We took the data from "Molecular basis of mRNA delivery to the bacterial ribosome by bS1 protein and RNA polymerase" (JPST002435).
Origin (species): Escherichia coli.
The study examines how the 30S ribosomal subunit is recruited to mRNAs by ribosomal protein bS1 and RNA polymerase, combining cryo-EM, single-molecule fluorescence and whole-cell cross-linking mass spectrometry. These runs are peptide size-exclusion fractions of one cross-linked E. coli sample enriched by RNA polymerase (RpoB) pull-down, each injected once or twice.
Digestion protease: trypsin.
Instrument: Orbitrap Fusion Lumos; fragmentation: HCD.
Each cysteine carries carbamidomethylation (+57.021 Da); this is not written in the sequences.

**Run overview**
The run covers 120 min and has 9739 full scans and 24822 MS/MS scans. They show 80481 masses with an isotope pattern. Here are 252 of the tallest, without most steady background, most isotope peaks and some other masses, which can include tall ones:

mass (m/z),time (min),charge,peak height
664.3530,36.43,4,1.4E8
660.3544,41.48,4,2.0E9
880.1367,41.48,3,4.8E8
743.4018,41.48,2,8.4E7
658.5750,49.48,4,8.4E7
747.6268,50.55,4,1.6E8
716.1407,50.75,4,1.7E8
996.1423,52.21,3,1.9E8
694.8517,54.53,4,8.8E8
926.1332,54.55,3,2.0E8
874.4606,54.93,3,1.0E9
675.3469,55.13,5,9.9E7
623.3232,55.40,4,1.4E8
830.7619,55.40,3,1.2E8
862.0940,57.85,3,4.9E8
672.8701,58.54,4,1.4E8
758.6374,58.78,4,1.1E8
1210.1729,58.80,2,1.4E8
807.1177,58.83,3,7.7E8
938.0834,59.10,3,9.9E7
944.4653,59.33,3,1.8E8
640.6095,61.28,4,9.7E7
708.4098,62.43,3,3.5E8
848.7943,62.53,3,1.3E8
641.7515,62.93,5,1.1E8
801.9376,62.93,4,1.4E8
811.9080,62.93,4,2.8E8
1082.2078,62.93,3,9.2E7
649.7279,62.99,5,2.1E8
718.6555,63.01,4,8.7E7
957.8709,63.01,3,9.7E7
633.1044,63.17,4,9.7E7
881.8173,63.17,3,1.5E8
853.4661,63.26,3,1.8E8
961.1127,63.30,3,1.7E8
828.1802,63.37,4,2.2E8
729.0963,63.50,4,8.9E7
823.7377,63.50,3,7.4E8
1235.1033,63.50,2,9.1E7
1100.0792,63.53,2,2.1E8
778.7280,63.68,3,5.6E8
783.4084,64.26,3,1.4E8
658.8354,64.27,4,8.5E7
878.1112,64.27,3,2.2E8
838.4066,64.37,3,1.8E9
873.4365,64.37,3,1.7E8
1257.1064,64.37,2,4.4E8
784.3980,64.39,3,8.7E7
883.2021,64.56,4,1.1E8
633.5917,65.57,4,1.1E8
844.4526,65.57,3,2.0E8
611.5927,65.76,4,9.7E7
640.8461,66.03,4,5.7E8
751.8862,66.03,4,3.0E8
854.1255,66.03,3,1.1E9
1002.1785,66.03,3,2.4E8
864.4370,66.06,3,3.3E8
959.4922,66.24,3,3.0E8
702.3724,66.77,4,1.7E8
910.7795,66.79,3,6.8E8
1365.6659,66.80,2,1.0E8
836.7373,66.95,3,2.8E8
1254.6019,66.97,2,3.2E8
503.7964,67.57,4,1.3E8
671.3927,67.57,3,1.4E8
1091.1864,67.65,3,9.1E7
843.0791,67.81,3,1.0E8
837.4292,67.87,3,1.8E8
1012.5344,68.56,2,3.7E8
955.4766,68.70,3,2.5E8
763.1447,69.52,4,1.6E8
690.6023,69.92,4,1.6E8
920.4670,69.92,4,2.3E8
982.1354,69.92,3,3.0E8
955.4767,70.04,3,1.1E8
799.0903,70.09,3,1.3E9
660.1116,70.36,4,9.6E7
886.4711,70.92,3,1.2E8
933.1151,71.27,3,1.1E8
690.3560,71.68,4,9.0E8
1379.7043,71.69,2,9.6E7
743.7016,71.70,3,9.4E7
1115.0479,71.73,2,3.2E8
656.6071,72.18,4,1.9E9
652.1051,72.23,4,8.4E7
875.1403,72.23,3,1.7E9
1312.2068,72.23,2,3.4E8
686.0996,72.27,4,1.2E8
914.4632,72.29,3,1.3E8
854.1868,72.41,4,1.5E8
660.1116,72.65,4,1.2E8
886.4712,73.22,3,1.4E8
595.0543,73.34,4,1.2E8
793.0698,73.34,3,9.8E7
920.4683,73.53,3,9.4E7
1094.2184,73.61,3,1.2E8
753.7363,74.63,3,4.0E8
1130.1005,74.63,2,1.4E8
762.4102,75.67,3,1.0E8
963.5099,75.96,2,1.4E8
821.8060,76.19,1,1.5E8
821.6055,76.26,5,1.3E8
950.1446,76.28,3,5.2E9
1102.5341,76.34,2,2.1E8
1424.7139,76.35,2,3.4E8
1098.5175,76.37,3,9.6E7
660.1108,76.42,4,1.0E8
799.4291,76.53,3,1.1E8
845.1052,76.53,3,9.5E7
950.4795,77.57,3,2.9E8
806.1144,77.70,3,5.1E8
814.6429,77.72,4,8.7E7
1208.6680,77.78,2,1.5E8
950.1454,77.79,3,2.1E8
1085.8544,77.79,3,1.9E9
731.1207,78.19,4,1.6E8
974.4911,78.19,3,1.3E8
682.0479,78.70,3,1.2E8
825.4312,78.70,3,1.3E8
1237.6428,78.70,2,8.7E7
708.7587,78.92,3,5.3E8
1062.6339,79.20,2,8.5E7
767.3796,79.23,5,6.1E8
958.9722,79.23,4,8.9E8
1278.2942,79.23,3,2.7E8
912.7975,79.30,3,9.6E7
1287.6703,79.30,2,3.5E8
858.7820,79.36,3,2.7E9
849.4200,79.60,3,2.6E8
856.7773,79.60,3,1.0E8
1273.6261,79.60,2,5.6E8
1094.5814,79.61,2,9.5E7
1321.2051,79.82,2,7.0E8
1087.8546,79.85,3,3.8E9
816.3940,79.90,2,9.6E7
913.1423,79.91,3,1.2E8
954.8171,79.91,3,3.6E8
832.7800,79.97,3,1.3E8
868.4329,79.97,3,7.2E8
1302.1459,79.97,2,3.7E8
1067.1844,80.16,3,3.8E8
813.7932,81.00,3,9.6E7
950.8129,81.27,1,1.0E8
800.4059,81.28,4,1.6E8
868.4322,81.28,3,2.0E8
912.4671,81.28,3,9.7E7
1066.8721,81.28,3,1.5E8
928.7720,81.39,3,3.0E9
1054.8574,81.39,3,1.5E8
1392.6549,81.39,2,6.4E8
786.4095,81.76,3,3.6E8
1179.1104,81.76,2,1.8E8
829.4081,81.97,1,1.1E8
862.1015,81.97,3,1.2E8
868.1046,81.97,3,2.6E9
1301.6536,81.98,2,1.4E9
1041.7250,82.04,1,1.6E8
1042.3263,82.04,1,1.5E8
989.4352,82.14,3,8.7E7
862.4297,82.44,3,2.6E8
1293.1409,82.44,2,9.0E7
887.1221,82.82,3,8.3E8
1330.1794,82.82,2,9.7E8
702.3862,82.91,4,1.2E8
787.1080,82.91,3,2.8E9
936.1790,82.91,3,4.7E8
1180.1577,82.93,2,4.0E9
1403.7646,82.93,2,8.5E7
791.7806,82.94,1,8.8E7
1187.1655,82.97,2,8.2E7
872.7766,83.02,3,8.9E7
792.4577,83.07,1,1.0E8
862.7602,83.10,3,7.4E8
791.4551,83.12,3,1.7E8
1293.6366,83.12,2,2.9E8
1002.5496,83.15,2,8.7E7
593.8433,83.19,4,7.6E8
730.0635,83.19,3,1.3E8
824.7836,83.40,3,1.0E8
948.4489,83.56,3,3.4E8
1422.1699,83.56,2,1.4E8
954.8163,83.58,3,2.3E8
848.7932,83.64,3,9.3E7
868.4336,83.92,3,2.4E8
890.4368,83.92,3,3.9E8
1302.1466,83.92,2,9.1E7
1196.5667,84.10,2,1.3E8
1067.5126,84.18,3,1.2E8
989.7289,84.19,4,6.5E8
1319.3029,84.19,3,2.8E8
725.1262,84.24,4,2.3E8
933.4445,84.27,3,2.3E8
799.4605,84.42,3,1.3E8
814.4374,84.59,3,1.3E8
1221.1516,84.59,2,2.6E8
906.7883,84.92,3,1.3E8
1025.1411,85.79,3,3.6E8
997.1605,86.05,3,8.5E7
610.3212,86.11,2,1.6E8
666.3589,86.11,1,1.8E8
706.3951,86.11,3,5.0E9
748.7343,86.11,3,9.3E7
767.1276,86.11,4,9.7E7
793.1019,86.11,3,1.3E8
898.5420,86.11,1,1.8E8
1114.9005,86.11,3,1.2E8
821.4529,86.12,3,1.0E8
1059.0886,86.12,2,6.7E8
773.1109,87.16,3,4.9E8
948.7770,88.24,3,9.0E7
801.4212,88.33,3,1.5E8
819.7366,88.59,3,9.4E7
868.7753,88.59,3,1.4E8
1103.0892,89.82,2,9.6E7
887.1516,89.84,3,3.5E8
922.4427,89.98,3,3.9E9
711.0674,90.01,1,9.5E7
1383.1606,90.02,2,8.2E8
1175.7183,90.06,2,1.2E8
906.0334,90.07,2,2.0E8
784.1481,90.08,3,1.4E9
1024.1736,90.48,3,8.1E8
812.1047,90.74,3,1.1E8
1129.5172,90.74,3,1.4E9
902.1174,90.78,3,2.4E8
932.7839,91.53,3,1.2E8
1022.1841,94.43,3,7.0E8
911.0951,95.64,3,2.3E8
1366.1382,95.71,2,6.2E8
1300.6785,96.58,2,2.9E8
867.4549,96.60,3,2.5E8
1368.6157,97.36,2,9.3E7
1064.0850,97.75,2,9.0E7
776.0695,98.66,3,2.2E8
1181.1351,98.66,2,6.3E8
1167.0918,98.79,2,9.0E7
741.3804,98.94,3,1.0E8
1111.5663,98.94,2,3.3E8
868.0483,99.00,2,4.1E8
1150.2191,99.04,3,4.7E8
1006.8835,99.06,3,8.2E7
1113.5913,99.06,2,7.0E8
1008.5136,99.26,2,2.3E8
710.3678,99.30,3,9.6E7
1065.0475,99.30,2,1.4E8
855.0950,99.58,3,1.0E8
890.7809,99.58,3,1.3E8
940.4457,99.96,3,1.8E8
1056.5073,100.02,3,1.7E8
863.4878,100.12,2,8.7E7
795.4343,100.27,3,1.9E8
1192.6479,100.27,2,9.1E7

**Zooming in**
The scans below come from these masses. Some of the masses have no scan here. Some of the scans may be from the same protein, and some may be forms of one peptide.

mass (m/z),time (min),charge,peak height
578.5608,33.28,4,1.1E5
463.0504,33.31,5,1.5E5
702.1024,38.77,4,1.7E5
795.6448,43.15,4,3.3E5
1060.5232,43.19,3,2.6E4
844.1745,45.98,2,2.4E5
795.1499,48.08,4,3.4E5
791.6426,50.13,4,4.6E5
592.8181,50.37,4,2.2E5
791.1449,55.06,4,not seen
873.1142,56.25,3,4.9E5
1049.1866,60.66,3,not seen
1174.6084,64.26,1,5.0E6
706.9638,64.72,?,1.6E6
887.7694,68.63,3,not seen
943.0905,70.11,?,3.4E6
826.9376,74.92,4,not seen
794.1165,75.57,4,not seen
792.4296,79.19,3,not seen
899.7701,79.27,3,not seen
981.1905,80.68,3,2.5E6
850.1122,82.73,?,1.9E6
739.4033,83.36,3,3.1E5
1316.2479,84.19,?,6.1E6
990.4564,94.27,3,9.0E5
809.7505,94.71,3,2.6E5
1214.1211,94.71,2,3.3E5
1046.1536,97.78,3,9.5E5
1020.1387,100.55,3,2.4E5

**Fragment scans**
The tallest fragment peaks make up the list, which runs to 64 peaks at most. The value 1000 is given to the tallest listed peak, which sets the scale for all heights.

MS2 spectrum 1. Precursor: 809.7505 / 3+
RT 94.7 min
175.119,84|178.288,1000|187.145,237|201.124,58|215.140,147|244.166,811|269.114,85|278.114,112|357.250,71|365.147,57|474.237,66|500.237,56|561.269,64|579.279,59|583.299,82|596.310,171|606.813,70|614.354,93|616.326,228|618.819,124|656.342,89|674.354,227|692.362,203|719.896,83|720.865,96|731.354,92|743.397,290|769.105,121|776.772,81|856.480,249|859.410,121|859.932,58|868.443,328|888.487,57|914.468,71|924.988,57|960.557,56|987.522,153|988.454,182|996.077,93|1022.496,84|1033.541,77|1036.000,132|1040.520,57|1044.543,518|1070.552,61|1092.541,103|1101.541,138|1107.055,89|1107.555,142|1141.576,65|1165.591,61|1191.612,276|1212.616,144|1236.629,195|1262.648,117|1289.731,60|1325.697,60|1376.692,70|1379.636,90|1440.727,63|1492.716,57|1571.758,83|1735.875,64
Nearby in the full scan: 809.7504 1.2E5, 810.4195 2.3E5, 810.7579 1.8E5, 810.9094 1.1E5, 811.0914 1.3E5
Candidate: TISYNLPVYNAFGMIEQEIPK 0.99
Explained peaks:
187.145,a2
201.124,internal IS
215.140,b2
244.166,y2
278.114,internal YN
357.250,y3
365.147,internal SYN
474.237,internal PVYN
500.237,internal IEQE
561.269,b5-18
579.279,b5
596.310,y10^2
614.354,y5
674.354,b6-18
692.362,b6
743.397,y6
856.480,y7
859.932,y15-17^2
868.443,y15^2
888.487,b8
924.988,y16^2
987.522,y8
1033.541,b9-18
1044.543,y9
1107.055,y19^2
1107.555,y19^2 iso1
1165.591,b10
1191.612,y10
1236.629,b11
1262.648,y11
1376.692,y12
1440.727,b13
1571.758,b14
1735.875,y15

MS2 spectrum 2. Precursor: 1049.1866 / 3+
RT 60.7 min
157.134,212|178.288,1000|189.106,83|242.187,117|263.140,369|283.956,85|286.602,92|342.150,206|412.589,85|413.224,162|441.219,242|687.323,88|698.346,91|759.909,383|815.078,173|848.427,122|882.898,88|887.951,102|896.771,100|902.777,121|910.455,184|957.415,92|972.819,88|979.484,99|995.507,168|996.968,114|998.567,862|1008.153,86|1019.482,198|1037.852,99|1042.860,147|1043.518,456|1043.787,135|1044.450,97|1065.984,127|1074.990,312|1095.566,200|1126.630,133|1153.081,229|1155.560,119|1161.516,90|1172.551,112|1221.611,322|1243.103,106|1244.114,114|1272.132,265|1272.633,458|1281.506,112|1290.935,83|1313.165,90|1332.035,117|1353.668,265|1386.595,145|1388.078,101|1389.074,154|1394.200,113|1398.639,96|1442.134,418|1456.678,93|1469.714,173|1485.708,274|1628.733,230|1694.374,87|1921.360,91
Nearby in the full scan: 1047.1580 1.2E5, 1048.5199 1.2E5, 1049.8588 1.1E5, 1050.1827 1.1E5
Candidate: no confident match

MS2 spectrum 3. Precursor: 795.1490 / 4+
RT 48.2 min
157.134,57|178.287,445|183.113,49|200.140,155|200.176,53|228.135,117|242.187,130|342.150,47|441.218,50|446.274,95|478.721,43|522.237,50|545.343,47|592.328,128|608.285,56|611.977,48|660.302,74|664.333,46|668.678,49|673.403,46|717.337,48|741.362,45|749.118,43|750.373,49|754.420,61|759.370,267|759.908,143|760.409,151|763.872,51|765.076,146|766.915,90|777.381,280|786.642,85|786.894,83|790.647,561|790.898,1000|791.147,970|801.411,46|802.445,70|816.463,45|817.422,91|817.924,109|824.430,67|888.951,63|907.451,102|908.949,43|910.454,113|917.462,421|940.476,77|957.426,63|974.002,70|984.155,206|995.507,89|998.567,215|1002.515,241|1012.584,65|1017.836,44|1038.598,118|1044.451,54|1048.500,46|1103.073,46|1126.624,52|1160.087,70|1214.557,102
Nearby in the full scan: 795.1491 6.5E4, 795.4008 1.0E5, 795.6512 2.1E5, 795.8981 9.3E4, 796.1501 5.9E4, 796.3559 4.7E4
Candidate: QVMVYTHDSIGLGE[Methyl]DGPTHQPVEQVASLR 0.60 / QVMVYTHDSIGLGED[Methyl]GPTHQPVEQVASLR 0.25
Same sequence; the site is what is uncertain.
Explained peaks, assuming the first:
200.140,a2
228.135,b2
342.150,b3-17
441.218,b4-17
446.274,y4
478.721,b8-18^2
522.237,b9-18^2
545.343,y5
611.977,y17^3
668.678,y19^3
673.403,y6
759.908,y14^2
760.409,y14^2 iso1
763.872,b14-18^2
790.647,precursor-18^4
790.898,precursor-17^4
791.147,precursor-17^4 iso1
802.445,y7
817.422,y15^2
817.924,y15^2 iso1
888.951,y16^2
907.451,y25^3
908.949,y17-17^2
917.462,y17^2
940.476,y26^3
957.426,b8-17
974.002,y18^2
984.155,y27^3
998.567,y9
1002.515,y19^2
1044.451,b9-17
1126.624,y10
1160.087,y22^2
1214.557,b11-17

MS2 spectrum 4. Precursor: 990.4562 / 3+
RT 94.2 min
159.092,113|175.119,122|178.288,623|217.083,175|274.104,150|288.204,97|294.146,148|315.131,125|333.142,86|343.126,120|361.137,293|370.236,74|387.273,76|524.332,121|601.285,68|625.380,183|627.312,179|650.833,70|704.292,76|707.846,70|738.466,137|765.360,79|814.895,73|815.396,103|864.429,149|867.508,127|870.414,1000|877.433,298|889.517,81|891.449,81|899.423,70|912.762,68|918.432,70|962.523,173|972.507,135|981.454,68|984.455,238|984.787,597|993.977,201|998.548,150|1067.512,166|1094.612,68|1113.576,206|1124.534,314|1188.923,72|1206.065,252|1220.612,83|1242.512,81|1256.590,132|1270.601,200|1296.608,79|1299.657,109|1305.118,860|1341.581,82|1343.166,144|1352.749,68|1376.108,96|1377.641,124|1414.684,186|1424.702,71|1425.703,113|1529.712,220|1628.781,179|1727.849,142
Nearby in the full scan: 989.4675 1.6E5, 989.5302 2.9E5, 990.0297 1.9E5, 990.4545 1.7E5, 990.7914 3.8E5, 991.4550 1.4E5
Candidate: TDGSPTYNFCVVVDDWDMEITHVIR 0.99
Explained peaks:
159.092,imm. W
175.119,y1
217.083,b2
274.104,b3
288.204,y2
333.142,a4
343.126,b4-18
361.137,b4
387.273,y3
524.332,y4
625.380,y5
704.292,b7-18
707.846,y11^2
738.466,y6
765.360,y12^2
814.895,y13^2
815.396,y13^2 iso1
864.429,y14^2
867.508,y7
899.423,y22^3
918.432,y23^3
984.455,precursor-18^3
984.787,precursor-17^3
993.977,y16^2
998.548,y8
1067.512,y17^2
1113.576,y9
1124.534,y18^2
1206.065,y19^2
1242.512,b11
1256.590,y20^2
1296.608,y21-17^2
1299.657,y10
1305.118,y21^2
1341.581,b12
1414.684,y11
1529.712,y12
1628.781,y13
1727.849,y14

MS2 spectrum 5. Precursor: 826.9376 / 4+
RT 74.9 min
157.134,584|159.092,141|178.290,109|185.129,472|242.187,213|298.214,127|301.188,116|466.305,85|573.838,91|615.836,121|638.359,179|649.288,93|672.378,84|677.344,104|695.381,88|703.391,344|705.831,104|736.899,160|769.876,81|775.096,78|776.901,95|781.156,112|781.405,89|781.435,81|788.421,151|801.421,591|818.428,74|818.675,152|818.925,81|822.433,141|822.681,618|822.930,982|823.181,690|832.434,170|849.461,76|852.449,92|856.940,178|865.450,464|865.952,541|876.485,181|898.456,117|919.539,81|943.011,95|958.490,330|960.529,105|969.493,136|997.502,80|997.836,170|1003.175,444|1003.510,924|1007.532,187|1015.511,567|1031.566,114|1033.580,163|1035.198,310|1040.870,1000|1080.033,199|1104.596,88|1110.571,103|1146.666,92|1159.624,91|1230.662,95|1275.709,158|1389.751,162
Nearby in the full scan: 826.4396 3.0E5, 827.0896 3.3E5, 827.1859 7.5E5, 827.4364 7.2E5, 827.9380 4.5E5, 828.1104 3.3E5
Candidate: ALLTNVHGLNLENWQEELAQAKEPFNLGR 0.99
Explained peaks:
157.134,a2
159.092,imm. W
185.129,b2
298.214,b3
573.838,b11^2
615.836,y11^2
638.359,b12^2
672.378,y12^2
677.344,y17^3
695.381,b13^2
703.391,y6
736.899,y13^2
788.421,b14^2
801.421,y14^2
822.433,precursor-18^4
822.681,precursor-17^4
822.930,precursor-17^4 iso1
823.181,precursor-17^4 iso2
832.434,y7
852.449,b15^2
856.940,y15-17^2
865.450,y15^2
865.952,y15^2 iso1
898.456,y23^3
919.539,b9
958.490,y16^2
960.529,y8
969.493,y25^3
1003.175,y26^3
1003.510,y26^3 iso1
1015.511,y17^2
1031.566,y9
1033.580,b10
1040.870,y27^3
1080.033,y18^2
1146.666,b11
1159.624,y10
1230.662,y11
1275.709,b12
1389.751,b13

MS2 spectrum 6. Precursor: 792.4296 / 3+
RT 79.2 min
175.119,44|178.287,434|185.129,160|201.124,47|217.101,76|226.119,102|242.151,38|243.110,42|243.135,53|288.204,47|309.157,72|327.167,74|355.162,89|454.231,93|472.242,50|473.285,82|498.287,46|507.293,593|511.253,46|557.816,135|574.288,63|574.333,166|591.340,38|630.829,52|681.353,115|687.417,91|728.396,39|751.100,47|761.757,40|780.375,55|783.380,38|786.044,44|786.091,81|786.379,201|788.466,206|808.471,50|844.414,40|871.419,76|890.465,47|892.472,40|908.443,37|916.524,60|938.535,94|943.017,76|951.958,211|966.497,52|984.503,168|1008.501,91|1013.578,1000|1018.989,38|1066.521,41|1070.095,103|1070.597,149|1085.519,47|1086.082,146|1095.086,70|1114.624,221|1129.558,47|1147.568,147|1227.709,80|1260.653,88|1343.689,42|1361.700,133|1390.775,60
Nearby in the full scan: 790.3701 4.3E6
Candidate: EGSVVGAAEALYLTPQTITGQIR with an M+1 precursor 0.99
Explained peaks:
175.119,y1
185.129,internal AL
226.119,internal PQ
242.151,internal QI
288.204,y2
309.157,internal TPQ-18
327.167,internal TPQ
355.162,b4-18
454.231,b5-18
472.242,b5
473.285,y4
498.287,y9-18^2
507.293,y9^2
511.253,b6-18
557.816,y10^2
574.333,y5
687.417,y6
786.091,precursor-18^3
788.466,y7
871.419,b10
916.524,y8
943.017,y18-18^2
966.497,b11-18
984.503,b11
1013.578,y9
1114.624,y10
1129.558,b12-18
1147.568,b12
1227.709,y11
1260.653,b13
1343.689,b14-18
1361.700,b14
1390.775,y12

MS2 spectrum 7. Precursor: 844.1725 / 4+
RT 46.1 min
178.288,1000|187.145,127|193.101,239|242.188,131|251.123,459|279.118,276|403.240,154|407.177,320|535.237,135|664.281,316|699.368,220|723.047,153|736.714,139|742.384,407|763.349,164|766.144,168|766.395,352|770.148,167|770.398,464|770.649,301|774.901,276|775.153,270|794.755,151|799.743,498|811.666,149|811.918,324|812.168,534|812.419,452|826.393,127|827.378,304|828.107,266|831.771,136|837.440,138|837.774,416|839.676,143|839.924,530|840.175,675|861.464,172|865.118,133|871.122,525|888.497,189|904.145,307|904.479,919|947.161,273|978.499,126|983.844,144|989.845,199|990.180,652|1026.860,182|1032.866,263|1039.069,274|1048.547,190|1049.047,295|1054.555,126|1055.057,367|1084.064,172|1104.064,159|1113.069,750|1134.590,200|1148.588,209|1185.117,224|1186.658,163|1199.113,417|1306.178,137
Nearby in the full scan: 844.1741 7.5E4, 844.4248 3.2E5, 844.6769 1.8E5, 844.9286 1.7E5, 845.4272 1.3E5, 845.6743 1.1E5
Candidate: no reliable match

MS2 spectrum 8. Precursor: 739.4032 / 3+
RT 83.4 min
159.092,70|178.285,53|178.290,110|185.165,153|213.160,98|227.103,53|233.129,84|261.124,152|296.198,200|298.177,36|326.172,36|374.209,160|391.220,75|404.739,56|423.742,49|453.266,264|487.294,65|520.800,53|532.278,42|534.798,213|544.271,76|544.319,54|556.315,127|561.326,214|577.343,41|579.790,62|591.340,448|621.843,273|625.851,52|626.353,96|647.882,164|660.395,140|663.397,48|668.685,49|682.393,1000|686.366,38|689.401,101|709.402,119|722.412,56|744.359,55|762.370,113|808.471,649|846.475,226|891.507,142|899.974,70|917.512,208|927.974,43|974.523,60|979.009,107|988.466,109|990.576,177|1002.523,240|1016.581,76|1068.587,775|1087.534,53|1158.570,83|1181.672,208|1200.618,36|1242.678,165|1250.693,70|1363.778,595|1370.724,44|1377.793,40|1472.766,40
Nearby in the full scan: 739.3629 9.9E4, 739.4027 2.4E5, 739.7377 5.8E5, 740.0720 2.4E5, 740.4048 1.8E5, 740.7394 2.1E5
Candidate: unidentified

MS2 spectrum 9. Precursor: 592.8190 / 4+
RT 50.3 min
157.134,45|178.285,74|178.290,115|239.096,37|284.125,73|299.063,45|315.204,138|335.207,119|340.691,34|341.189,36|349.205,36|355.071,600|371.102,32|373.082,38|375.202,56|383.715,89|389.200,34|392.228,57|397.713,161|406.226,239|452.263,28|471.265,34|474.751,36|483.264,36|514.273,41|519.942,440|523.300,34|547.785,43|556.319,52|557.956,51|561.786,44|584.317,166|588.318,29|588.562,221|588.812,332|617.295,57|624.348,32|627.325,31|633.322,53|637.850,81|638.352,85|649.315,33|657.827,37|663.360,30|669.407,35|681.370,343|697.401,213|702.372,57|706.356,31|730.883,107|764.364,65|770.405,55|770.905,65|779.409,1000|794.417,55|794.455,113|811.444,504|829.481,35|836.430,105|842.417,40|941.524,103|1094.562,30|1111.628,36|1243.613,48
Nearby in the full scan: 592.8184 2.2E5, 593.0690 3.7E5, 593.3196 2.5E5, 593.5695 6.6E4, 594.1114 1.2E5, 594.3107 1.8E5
Candidate: ALRDQLNPGEYGLFLGTAHPAK 0.99
Explained peaks:
157.134,a2
284.125,internal PGE
315.204,y3
340.691,b6-17^2
341.189,y7^2
349.205,b6^2
397.713,b7-17^2
406.226,b7^2
452.263,y4
471.265,y9^2
474.751,b9-17^2
483.264,b9^2
519.942,y15^3
523.300,y5
547.785,b10^2
556.319,y11^2
557.956,y16^3
584.317,b5
588.318,precursor-18^4
588.562,precursor-17^4
588.812,precursor-17^4 iso1
617.295,internal PGEYGL
624.348,y6
637.850,y12^2
638.352,y12^2 iso1
649.315,b12-17^2
657.827,b12^2
663.360,y7-18
669.407,a6
681.370,y7
697.401,b6
702.372,y13^2
730.883,y14^2
770.405,y15-18^2
770.905,y15-18^2 iso1
779.409,y15^2
794.417,b7-17
794.455,y8
811.444,b7
836.430,y16^2
941.524,y9
1094.562,b10
1111.628,y11

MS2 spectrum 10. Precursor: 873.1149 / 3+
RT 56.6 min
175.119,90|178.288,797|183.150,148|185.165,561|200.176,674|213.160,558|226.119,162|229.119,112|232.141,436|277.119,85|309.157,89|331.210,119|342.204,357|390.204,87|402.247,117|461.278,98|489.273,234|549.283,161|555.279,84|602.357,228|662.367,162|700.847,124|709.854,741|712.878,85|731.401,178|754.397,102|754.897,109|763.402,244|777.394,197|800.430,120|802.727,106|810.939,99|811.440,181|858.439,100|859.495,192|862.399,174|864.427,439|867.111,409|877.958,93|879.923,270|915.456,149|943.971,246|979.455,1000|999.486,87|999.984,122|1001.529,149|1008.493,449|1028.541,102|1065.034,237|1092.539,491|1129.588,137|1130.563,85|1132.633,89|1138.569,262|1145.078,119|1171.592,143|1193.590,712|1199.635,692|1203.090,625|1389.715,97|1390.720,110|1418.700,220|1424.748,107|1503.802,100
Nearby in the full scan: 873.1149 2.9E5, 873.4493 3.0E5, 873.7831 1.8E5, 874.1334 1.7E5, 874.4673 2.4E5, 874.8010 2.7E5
Candidate: IVEFIEKPDQPQTLDSDIM[Oxidation]AVGR 0.99
Explained peaks:
175.119,y1
185.165,a2
213.160,b2
226.119,internal QP
229.119,internal VE
232.141,y2
277.119,internal EF
331.210,y3
342.204,b3
390.204,internal EFI
402.247,y4
461.278,a4
489.273,b4
549.283,y5
555.279,internal PQTLD
602.357,b5
662.367,y6
700.847,y13-18^2
709.854,y13^2
712.878,b12^2
731.401,b6
754.397,b13-18^2
754.897,b13-18^2 iso1
763.402,b13^2
777.394,y7
800.430,y8-64
810.939,b14-18^2
811.440,b14-18^2 iso1
859.495,b7
864.427,y8
867.111,precursor-18^3
879.923,y16^2
915.456,y9-64
943.971,y17^2
979.455,y9
999.486,y18-18^2
999.984,y18-17^2
1008.493,y18^2
1028.541,y10-64
1065.034,y19^2
1092.539,y10
1129.588,y11-64
1138.569,y20^2
1193.590,y11
1199.635,b10
1203.090,y21^2
1418.700,y13
1424.748,b12

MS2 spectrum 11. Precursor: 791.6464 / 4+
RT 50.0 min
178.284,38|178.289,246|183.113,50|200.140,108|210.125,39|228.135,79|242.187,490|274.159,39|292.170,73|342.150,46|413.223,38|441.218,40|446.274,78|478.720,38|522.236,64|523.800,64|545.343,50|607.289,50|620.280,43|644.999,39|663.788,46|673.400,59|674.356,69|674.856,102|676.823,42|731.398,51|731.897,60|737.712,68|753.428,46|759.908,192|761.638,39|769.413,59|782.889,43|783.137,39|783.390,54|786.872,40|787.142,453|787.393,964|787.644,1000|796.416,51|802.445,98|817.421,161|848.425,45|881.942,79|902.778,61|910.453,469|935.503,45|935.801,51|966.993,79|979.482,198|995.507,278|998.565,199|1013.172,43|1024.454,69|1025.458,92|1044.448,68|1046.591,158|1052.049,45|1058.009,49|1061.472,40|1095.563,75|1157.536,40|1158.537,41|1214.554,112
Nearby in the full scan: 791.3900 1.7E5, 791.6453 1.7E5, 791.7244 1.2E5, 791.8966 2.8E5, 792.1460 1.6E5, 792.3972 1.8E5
Candidate: QVMVYTHDSIGLGEDGPTHQPVEQVASLR 0.99
Explained peaks:
200.140,a2
210.125,b2-18
228.135,b2
342.150,b3-17
441.218,b4-17
446.274,y4
478.720,b8-18^2
522.236,b9-18^2
545.343,y5
607.289,b11-18^2
644.999,y18^3
673.400,y6
674.356,y12-17^2
674.856,y12-17^2 iso1
731.398,y13^2
731.897,y13^2 iso1
759.908,y14^2
787.142,precursor-18^4
787.393,precursor-17^4
787.644,precursor-17^4 iso1
802.445,y7
817.421,y15^2
848.425,y24^3
881.942,y16^2
902.778,y25^3
910.453,y17^2
935.801,y26^3
966.993,y18^2
979.482,y27^3
995.507,y19^2
998.565,y9
1044.448,b9-17
1052.049,y20^2
1061.472,b9
1095.563,y21^2
1157.536,b10-17
1158.537,b10-17 iso1
1214.554,b11-17

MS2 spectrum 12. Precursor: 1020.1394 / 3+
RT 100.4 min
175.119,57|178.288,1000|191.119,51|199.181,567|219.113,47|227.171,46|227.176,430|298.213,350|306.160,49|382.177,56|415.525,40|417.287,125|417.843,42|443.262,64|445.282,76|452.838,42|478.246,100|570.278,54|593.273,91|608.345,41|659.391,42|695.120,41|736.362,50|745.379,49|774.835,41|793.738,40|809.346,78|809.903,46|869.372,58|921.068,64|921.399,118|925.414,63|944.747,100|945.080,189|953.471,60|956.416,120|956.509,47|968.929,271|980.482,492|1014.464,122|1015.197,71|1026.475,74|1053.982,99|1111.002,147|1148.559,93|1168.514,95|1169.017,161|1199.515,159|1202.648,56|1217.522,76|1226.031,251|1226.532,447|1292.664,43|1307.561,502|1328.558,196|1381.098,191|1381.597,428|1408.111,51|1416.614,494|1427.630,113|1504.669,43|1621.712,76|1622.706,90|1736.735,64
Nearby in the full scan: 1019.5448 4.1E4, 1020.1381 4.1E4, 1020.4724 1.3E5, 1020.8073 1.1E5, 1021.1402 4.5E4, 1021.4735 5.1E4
Candidate: LIAFYDDNGISIDGHVEGWFTDDTAMR 0.99
Explained peaks:
175.119,y1
191.119,internal AF-28
199.181,a2
219.113,internal AF
227.176,b2
298.213,b3
306.160,y2
382.177,internal AFY
417.287,a4
445.282,b4
478.246,y4
593.273,y5
608.345,b5
809.346,y7
921.068,y24^3
921.399,y24^3 iso1
925.414,y16^2
944.747,y25^3
945.080,y25^3 iso1
956.416,y8
968.929,y17^2
1014.464,precursor-17^3
1053.982,y19^2
1111.002,y20^2
1168.514,y21^2
1169.017,y21^2 iso1
1199.515,y10
1217.522,y22-17^2
1226.031,y22^2
1226.532,y22^2 iso1
1307.561,y23^2
1328.558,y11
1381.098,y24^2
1381.597,y24^2 iso1
1408.111,y25-17^2
1416.614,y25^2
1427.630,y12
1621.712,y14
1622.706,y14 iso1
1736.735,y15

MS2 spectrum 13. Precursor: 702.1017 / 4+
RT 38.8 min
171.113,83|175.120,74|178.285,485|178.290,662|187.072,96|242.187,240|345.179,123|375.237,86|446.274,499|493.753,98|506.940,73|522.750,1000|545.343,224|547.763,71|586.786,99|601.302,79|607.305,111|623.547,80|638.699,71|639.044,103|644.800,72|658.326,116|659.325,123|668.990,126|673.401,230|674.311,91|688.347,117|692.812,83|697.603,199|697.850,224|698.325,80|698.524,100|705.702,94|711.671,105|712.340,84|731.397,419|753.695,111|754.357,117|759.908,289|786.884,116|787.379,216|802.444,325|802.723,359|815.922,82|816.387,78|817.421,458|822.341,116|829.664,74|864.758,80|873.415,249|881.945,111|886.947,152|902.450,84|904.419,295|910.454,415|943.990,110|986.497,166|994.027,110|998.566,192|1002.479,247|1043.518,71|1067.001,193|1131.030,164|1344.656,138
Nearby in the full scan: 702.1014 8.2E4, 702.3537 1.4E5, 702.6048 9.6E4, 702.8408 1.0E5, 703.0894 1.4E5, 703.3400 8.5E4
Compared with scan 11, this peptide measures about 358.18 Da lighter. Recurring here: scan 11's y6, y7, y9, y13^2, y14^2, y15^2, y16^2 and y17^2.
Candidate: VYTHDSIGLGEDGPTHQPVEQVASLR 0.99
Explained peaks:
171.113,internal IG
175.120,y1
187.072,internal GE
375.237,y3
446.274,y4
493.753,b9^2
506.940,y14^3
545.343,y5
586.786,b11^2
607.305,y17^3
673.401,y6
697.603,precursor-18^4
697.850,precursor-17^4
711.671,b20^3
731.397,y13^2
754.357,b21^3
759.908,y14^2
787.379,b22^3
802.444,y7
816.387,b7
817.421,y15^2
873.415,b8
881.945,y16^2
904.419,b17^2
910.454,y17^2
986.497,b9
998.566,y9
1002.479,b19^2
1043.518,b10
1067.001,b20^2
1131.030,b21^2
1344.656,y25-18^2

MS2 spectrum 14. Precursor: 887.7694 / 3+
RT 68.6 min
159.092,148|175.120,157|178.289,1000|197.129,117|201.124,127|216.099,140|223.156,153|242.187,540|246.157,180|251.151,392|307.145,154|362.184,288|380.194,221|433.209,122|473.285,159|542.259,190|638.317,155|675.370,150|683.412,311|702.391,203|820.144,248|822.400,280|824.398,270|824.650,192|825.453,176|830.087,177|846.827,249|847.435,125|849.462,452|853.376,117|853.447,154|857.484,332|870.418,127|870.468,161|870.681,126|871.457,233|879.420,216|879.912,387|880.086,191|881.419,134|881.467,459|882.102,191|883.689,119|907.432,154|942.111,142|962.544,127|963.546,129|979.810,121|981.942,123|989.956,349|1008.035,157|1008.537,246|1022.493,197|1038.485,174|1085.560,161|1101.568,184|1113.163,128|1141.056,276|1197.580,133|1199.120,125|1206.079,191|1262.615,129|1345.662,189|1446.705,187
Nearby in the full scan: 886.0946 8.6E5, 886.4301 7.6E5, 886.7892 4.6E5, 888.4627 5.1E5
Candidate: LTGGLQLPNDETGDCQLFTQNLAR 0.90
Explained peaks:
175.120,y1
197.129,b2-18
246.157,y2
473.285,y4
683.412,b7
702.391,y6
849.462,y7
882.102,precursor-17^3
962.544,y8
963.546,y8 iso1
989.956,y17^2

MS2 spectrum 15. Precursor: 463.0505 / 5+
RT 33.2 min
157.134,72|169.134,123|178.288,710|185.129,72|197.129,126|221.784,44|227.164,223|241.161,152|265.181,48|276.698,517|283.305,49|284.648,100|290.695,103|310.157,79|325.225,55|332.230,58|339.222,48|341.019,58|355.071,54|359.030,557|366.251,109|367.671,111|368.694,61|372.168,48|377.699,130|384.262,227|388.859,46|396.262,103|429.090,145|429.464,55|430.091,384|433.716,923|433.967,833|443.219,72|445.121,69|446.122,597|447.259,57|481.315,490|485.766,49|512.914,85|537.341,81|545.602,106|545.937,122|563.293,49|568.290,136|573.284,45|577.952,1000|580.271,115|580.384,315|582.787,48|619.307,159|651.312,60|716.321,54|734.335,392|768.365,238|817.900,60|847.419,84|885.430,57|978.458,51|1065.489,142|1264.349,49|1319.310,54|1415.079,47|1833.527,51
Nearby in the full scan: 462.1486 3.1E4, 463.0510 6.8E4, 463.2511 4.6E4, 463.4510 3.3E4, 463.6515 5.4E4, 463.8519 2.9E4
Candidate: ALKAPVPVYAHVSMIN[Deamidated]GDDGKK 0.99
Explained peaks:
157.134,a2
185.129,b2
241.161,b5^2
290.695,b6^2
310.157,y6^2
332.230,y3
339.222,b7^2
366.251,b4-18
367.671,y7^2
372.168,internal YAH
384.262,b4
388.859,y11^3
396.262,internal KAPV
447.259,y4
481.315,b5
545.602,y15^3
545.937,y15^3 iso1
568.290,internal PVYAH
577.952,y16^3
580.384,b6
582.787,y11^2
619.307,y6
651.312,y12^2
716.321,y7-18
734.335,y7
768.365,y14^2
817.900,y15^2
847.419,y8
978.458,y9
1065.489,y10

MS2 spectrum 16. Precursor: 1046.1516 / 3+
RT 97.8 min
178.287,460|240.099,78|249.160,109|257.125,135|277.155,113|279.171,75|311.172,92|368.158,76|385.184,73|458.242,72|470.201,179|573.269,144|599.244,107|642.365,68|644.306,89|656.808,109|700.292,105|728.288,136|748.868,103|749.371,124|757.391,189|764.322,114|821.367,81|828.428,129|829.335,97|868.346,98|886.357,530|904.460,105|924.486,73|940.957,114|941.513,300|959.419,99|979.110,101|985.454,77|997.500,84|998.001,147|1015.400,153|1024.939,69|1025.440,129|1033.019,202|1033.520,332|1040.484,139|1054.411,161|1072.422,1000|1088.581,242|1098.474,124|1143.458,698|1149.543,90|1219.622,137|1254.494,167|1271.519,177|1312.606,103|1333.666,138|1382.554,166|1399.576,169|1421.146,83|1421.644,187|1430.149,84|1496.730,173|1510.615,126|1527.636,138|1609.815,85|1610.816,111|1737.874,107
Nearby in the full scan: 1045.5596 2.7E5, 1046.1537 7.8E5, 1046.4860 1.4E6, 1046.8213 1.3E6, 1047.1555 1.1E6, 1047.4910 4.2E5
Candidate: IAQMCLCEFCVDITSMKVAERTGSSDK 0.60
Explained peaks:
748.868,y14^2
749.371,y14^2 iso1
1040.484,precursor-17^3
1496.730,y14
1527.636,b12
1609.815,y15
1610.816,y15 iso1

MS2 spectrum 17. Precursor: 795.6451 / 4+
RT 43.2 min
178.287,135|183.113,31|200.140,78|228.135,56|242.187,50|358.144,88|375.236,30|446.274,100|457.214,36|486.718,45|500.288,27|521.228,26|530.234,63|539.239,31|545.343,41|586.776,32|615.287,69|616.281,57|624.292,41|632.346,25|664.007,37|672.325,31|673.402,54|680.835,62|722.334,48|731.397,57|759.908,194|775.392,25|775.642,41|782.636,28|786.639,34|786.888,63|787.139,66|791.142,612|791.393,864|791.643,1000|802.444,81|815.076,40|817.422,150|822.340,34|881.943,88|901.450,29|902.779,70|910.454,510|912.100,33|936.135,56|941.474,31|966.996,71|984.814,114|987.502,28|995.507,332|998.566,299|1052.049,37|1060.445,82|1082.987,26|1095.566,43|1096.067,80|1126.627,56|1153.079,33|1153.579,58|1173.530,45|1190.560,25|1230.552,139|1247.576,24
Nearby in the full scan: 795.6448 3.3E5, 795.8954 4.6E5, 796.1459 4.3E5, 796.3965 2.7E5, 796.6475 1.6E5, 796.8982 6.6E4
Relative to scan 11, the neutral mass is about 15.99 Da heavier. The peaks in common include that scan's y15^2, y16^2, y17^2, y18^2, y19^2, y20^2, y21^2 and y25^3. Shifted by that mass, divided by the ion's charge: that scan's y27^3 to 984.814.
Candidate: QVM[Oxidation]VYTHDSIGLGEDGPTHQPVEQVASLR 0.99
Explained peaks:
200.140,a2
228.135,b2
358.144,b3-17
375.236,y3
446.274,y4
457.214,b4-17
486.718,b8-18^2
530.234,b9-18^2
539.239,b9^2
545.343,y5
586.776,b10-18^2
615.287,b11-18^2
624.292,b11^2
632.346,y11^2
664.007,y19^3
672.325,b12-17^2
673.402,y6
680.835,b12^2
731.397,y13^2
759.908,y14^2
791.142,precursor-18^4
791.393,precursor-17^4
791.643,precursor-17^4 iso1
802.444,y7
817.422,y15^2
881.943,y16^2
901.450,y17-18^2
902.779,y25^3
910.454,y17^2
912.100,b25^3
966.996,y18^2
984.814,y27^3
995.507,y19^2
998.566,y9
1052.049,y20^2
1060.445,b9-17
1082.987,b20-17^2
1095.566,y21^2
1096.067,y21^2 iso1
1126.627,y10
1153.079,y22^2
1153.579,y22^2 iso1
1173.530,b10-17
1190.560,b10
1230.552,b11-17
1247.576,b11

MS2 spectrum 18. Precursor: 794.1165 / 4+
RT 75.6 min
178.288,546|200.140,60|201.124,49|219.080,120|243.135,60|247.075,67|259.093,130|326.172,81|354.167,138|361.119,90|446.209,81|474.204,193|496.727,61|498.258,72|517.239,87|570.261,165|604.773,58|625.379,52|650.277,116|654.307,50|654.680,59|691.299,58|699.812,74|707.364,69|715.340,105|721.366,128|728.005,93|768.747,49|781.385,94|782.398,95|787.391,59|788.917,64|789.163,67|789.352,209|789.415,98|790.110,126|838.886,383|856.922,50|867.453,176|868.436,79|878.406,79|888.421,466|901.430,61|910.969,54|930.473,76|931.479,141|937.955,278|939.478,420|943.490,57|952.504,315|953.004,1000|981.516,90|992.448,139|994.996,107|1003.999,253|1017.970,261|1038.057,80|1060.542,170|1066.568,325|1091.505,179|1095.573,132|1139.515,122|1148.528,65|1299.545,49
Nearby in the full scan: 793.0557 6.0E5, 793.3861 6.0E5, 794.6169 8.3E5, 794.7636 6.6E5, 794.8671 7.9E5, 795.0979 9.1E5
Candidate: RTDGSPTYNFCVVVDDW[Dioxidation]DM[Oxidation]EITHVIR 0.35
Explained peaks:
496.727,b9^2
517.239,b5
570.261,b10^2
625.379,y5
650.277,b11^2
691.299,b12-17^2
699.812,b12^2
715.340,b7
728.005,y17^3
789.352,y12^2
838.886,y13^2
878.406,b8
888.421,y14^2
937.955,y15^2
992.448,b9
1017.970,y16^2
1091.505,y17^2
1139.515,b10
1148.528,y18^2
1299.545,b11

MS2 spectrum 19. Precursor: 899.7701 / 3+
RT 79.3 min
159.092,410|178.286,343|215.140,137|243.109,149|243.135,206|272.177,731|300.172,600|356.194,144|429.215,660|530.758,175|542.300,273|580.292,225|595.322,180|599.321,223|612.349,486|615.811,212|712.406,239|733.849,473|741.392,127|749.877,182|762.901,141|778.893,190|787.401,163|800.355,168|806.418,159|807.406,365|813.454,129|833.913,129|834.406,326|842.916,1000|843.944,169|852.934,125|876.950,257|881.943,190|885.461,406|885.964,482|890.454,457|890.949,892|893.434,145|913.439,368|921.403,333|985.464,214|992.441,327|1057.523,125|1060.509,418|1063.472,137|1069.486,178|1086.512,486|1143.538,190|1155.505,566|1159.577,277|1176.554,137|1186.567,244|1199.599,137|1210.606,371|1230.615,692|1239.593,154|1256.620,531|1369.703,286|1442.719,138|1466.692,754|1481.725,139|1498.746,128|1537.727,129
Candidate: AFGAMHNAIFVAPTLYAYDFYADK with an M+1 precursor 0.90
Explained peaks:
530.758,b10^2
580.292,b11^2
615.811,b12^2
733.849,y12^2
800.355,b8
852.934,b16^2
893.434,precursor-18^3
913.439,b9
921.403,y7
992.441,y8
1060.509,b10
1155.505,y9
1159.577,b11
1230.615,b12
1239.593,y22^2
1466.692,y12
1537.727,y13

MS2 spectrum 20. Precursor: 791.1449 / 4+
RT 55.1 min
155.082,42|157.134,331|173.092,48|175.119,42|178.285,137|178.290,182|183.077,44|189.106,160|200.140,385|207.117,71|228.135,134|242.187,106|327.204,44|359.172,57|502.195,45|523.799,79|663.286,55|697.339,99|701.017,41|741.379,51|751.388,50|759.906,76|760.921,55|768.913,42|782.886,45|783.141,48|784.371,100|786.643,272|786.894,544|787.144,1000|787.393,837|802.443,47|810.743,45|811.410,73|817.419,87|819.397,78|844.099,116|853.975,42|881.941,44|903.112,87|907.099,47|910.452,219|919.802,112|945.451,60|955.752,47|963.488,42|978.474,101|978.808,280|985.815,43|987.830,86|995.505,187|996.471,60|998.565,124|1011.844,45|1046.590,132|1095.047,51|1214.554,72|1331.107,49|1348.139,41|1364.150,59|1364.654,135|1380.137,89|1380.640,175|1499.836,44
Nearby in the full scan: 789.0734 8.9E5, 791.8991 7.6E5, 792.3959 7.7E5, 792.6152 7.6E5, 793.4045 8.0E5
Candidate: QVM[Oxidation]VYT[Dehydrated]HDSIGLGEDGPTHQPVEQVASLR 0.15 / QVM[Oxidation]VYTHD[Dehydrated]SIGLGEDGPTHQPVEQVASLR 0.10 / QVM[Oxidation]VYTHDS[Dehydrated]IGLGEDGPTHQPVEQVASLR 0.10
Same sequence; the site is what is uncertain.
Explained peaks, assuming the first:
175.119,y1
200.140,a2
228.135,b2
751.388,y14-17^2
759.906,y14^2
786.643,precursor-18^4
786.894,precursor-18^4 iso1
787.144,precursor-18^4 iso2
787.393,precursor-18^4 iso3
802.443,y7
817.419,y15^2
881.941,y16^2
910.452,y17^2
978.808,y27^3
995.505,y19^2
996.471,b28^3
998.565,y9

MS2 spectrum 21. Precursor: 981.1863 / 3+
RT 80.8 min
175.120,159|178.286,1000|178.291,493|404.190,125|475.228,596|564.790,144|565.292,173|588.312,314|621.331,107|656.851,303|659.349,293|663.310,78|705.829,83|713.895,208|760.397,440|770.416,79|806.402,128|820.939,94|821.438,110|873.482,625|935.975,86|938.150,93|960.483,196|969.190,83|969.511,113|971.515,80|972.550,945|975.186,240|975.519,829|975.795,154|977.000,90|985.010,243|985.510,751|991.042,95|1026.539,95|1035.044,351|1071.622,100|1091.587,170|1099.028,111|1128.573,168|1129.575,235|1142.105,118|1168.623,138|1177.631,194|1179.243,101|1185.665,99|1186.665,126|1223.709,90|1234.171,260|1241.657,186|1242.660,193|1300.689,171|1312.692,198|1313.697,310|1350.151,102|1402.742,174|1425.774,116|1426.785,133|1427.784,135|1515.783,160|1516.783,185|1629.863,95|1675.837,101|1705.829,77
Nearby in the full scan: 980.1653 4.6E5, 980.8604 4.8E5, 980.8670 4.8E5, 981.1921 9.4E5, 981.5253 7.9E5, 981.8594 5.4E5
Candidate: FETERPSLPAIALNTDNVVLTAIANDR with an M+1 precursor 0.75 / FETERPSLPAIALN[Deamidated]TDNVVLTAIANDR 0.05
Explained peaks, assuming the first:
175.120,y1
404.190,y3
475.228,y4
564.790,b10^2
565.292,b10^2 iso1
588.312,y5
621.331,b11^2
656.851,b12^2
659.349,y6
663.310,b5
760.397,y7
770.416,b14^2
820.939,b15^2
821.438,b15^2 iso1
873.482,y8
960.483,b8
972.550,y9
975.186,precursor-17^3
975.519,precursor-17^3 iso1
985.010,b18^2
985.510,b18^2 iso1
991.042,y19^2
1071.622,y10
1128.573,b10
1129.575,b10 iso1
1185.665,y11
1186.665,y11 iso1
1241.657,b11
1242.660,b11 iso1
1300.689,y12
1312.692,b12
1313.697,b12 iso1
1425.774,b13
1426.785,b13 iso1
1427.784,b13 iso2
1515.783,y14
1516.783,y14 iso1

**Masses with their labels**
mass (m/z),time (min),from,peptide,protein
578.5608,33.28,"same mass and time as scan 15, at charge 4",ALKAPVPVYAHVSMIN[Deamidated]GDDGKK,gltX
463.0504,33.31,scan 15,ALKAPVPVYAHVSMIN[Deamidated]GDDGKK,gltX
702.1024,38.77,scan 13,VYTHDSIGLGEDGPTHQPVEQVASLR,tktA
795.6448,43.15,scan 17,QVM[Oxidation]VYTHDSIGLGEDGPTHQPVEQVASLR,tktA
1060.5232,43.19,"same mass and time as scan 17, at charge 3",QVM[Oxidation]VYTHDSIGLGEDGPTHQPVEQVASLR,tktA
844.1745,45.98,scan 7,unassigned,-
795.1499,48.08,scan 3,QVMVYTHDSIGLGE[Methyl]DGPTHQPVEQVASLR (site uncertain),tktA
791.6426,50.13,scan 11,QVMVYTHDSIGLGEDGPTHQPVEQVASLR,tktA
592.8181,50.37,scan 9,ALRDQLNPGEYGLFLGTAHPAK,thrC
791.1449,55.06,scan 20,QVM[Oxidation]VYT[Dehydrated]HDSIGLGEDGPTHQPVEQVASLR (only a guess),"tktA, if the peptide is right"
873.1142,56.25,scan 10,IVEFIEKPDQPQTLDSDIM[Oxidation]AVGR,galF
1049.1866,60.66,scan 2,unassigned,-
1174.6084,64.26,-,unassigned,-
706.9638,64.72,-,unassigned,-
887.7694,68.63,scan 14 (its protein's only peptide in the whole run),LTGGLQLPNDETGDCQLFTQNLAR,dadA (rests on one peptide)
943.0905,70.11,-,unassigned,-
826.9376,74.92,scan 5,ALLTNVHGLNLENWQEELAQAKEPFNLGR,thrA
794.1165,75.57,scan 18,RTDGSPTYNFCVVVDDW[Dioxidation]DM[Oxidation]EITHVIR (only a guess),"gltX, if the peptide is right"
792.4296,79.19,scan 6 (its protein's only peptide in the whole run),EGSVVGAAEALYLTPQTITGQIR with an M+1 precursor,nhaR (rests on one peptide)
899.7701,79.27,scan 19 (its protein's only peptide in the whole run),AFGAMHNAIFVAPTLYAYDFYADK with an M+1 precursor,nhaR (rests on one peptide)
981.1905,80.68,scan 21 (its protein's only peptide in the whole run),FETERPSLPAIALNTDNVVLTAIANDR with an M+1 precursor (uncertain),"diaA, if the peptide is right (rests on one peptide)"
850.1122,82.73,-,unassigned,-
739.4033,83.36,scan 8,unassigned,-
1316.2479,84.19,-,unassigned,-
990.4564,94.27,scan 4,TDGSPTYNFCVVVDDWDMEITHVIR,gltX
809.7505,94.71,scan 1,TISYNLPVYNAFGMIEQEIPK,cbpA
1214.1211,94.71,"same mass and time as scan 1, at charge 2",TISYNLPVYNAFGMIEQEIPK,cbpA
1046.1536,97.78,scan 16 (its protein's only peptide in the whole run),IAQMCLCEFCVDITSMKVAERTGSSDK (uncertain),"ynjA, if the peptide is right (rests on one peptide)"
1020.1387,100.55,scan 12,LIAFYDDNGISIDGHVEGWFTDDTAMR,tktA

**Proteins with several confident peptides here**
- Scans 3, 11, 12, 13 and 17: 3 peptides of Transketolase 1 (tktA, P27302). These scans cover residues 178-204 and 455-483 of its 663 residues. Scan 20 may belong here too.
- Scans 4 and 15: 2 peptides of Glutamate--tRNA ligase (gltX, Q8XBN2). These scans cover residues 175-199 and 216-237 of its 471 residues. Scan 18 may belong here too.
- Scans 6 and 19: 2 peptides of Transcriptional activator protein NhaR (nhaR, P0A9G2). These scans cover residues 20-42 and 232-255 of its 301 residues.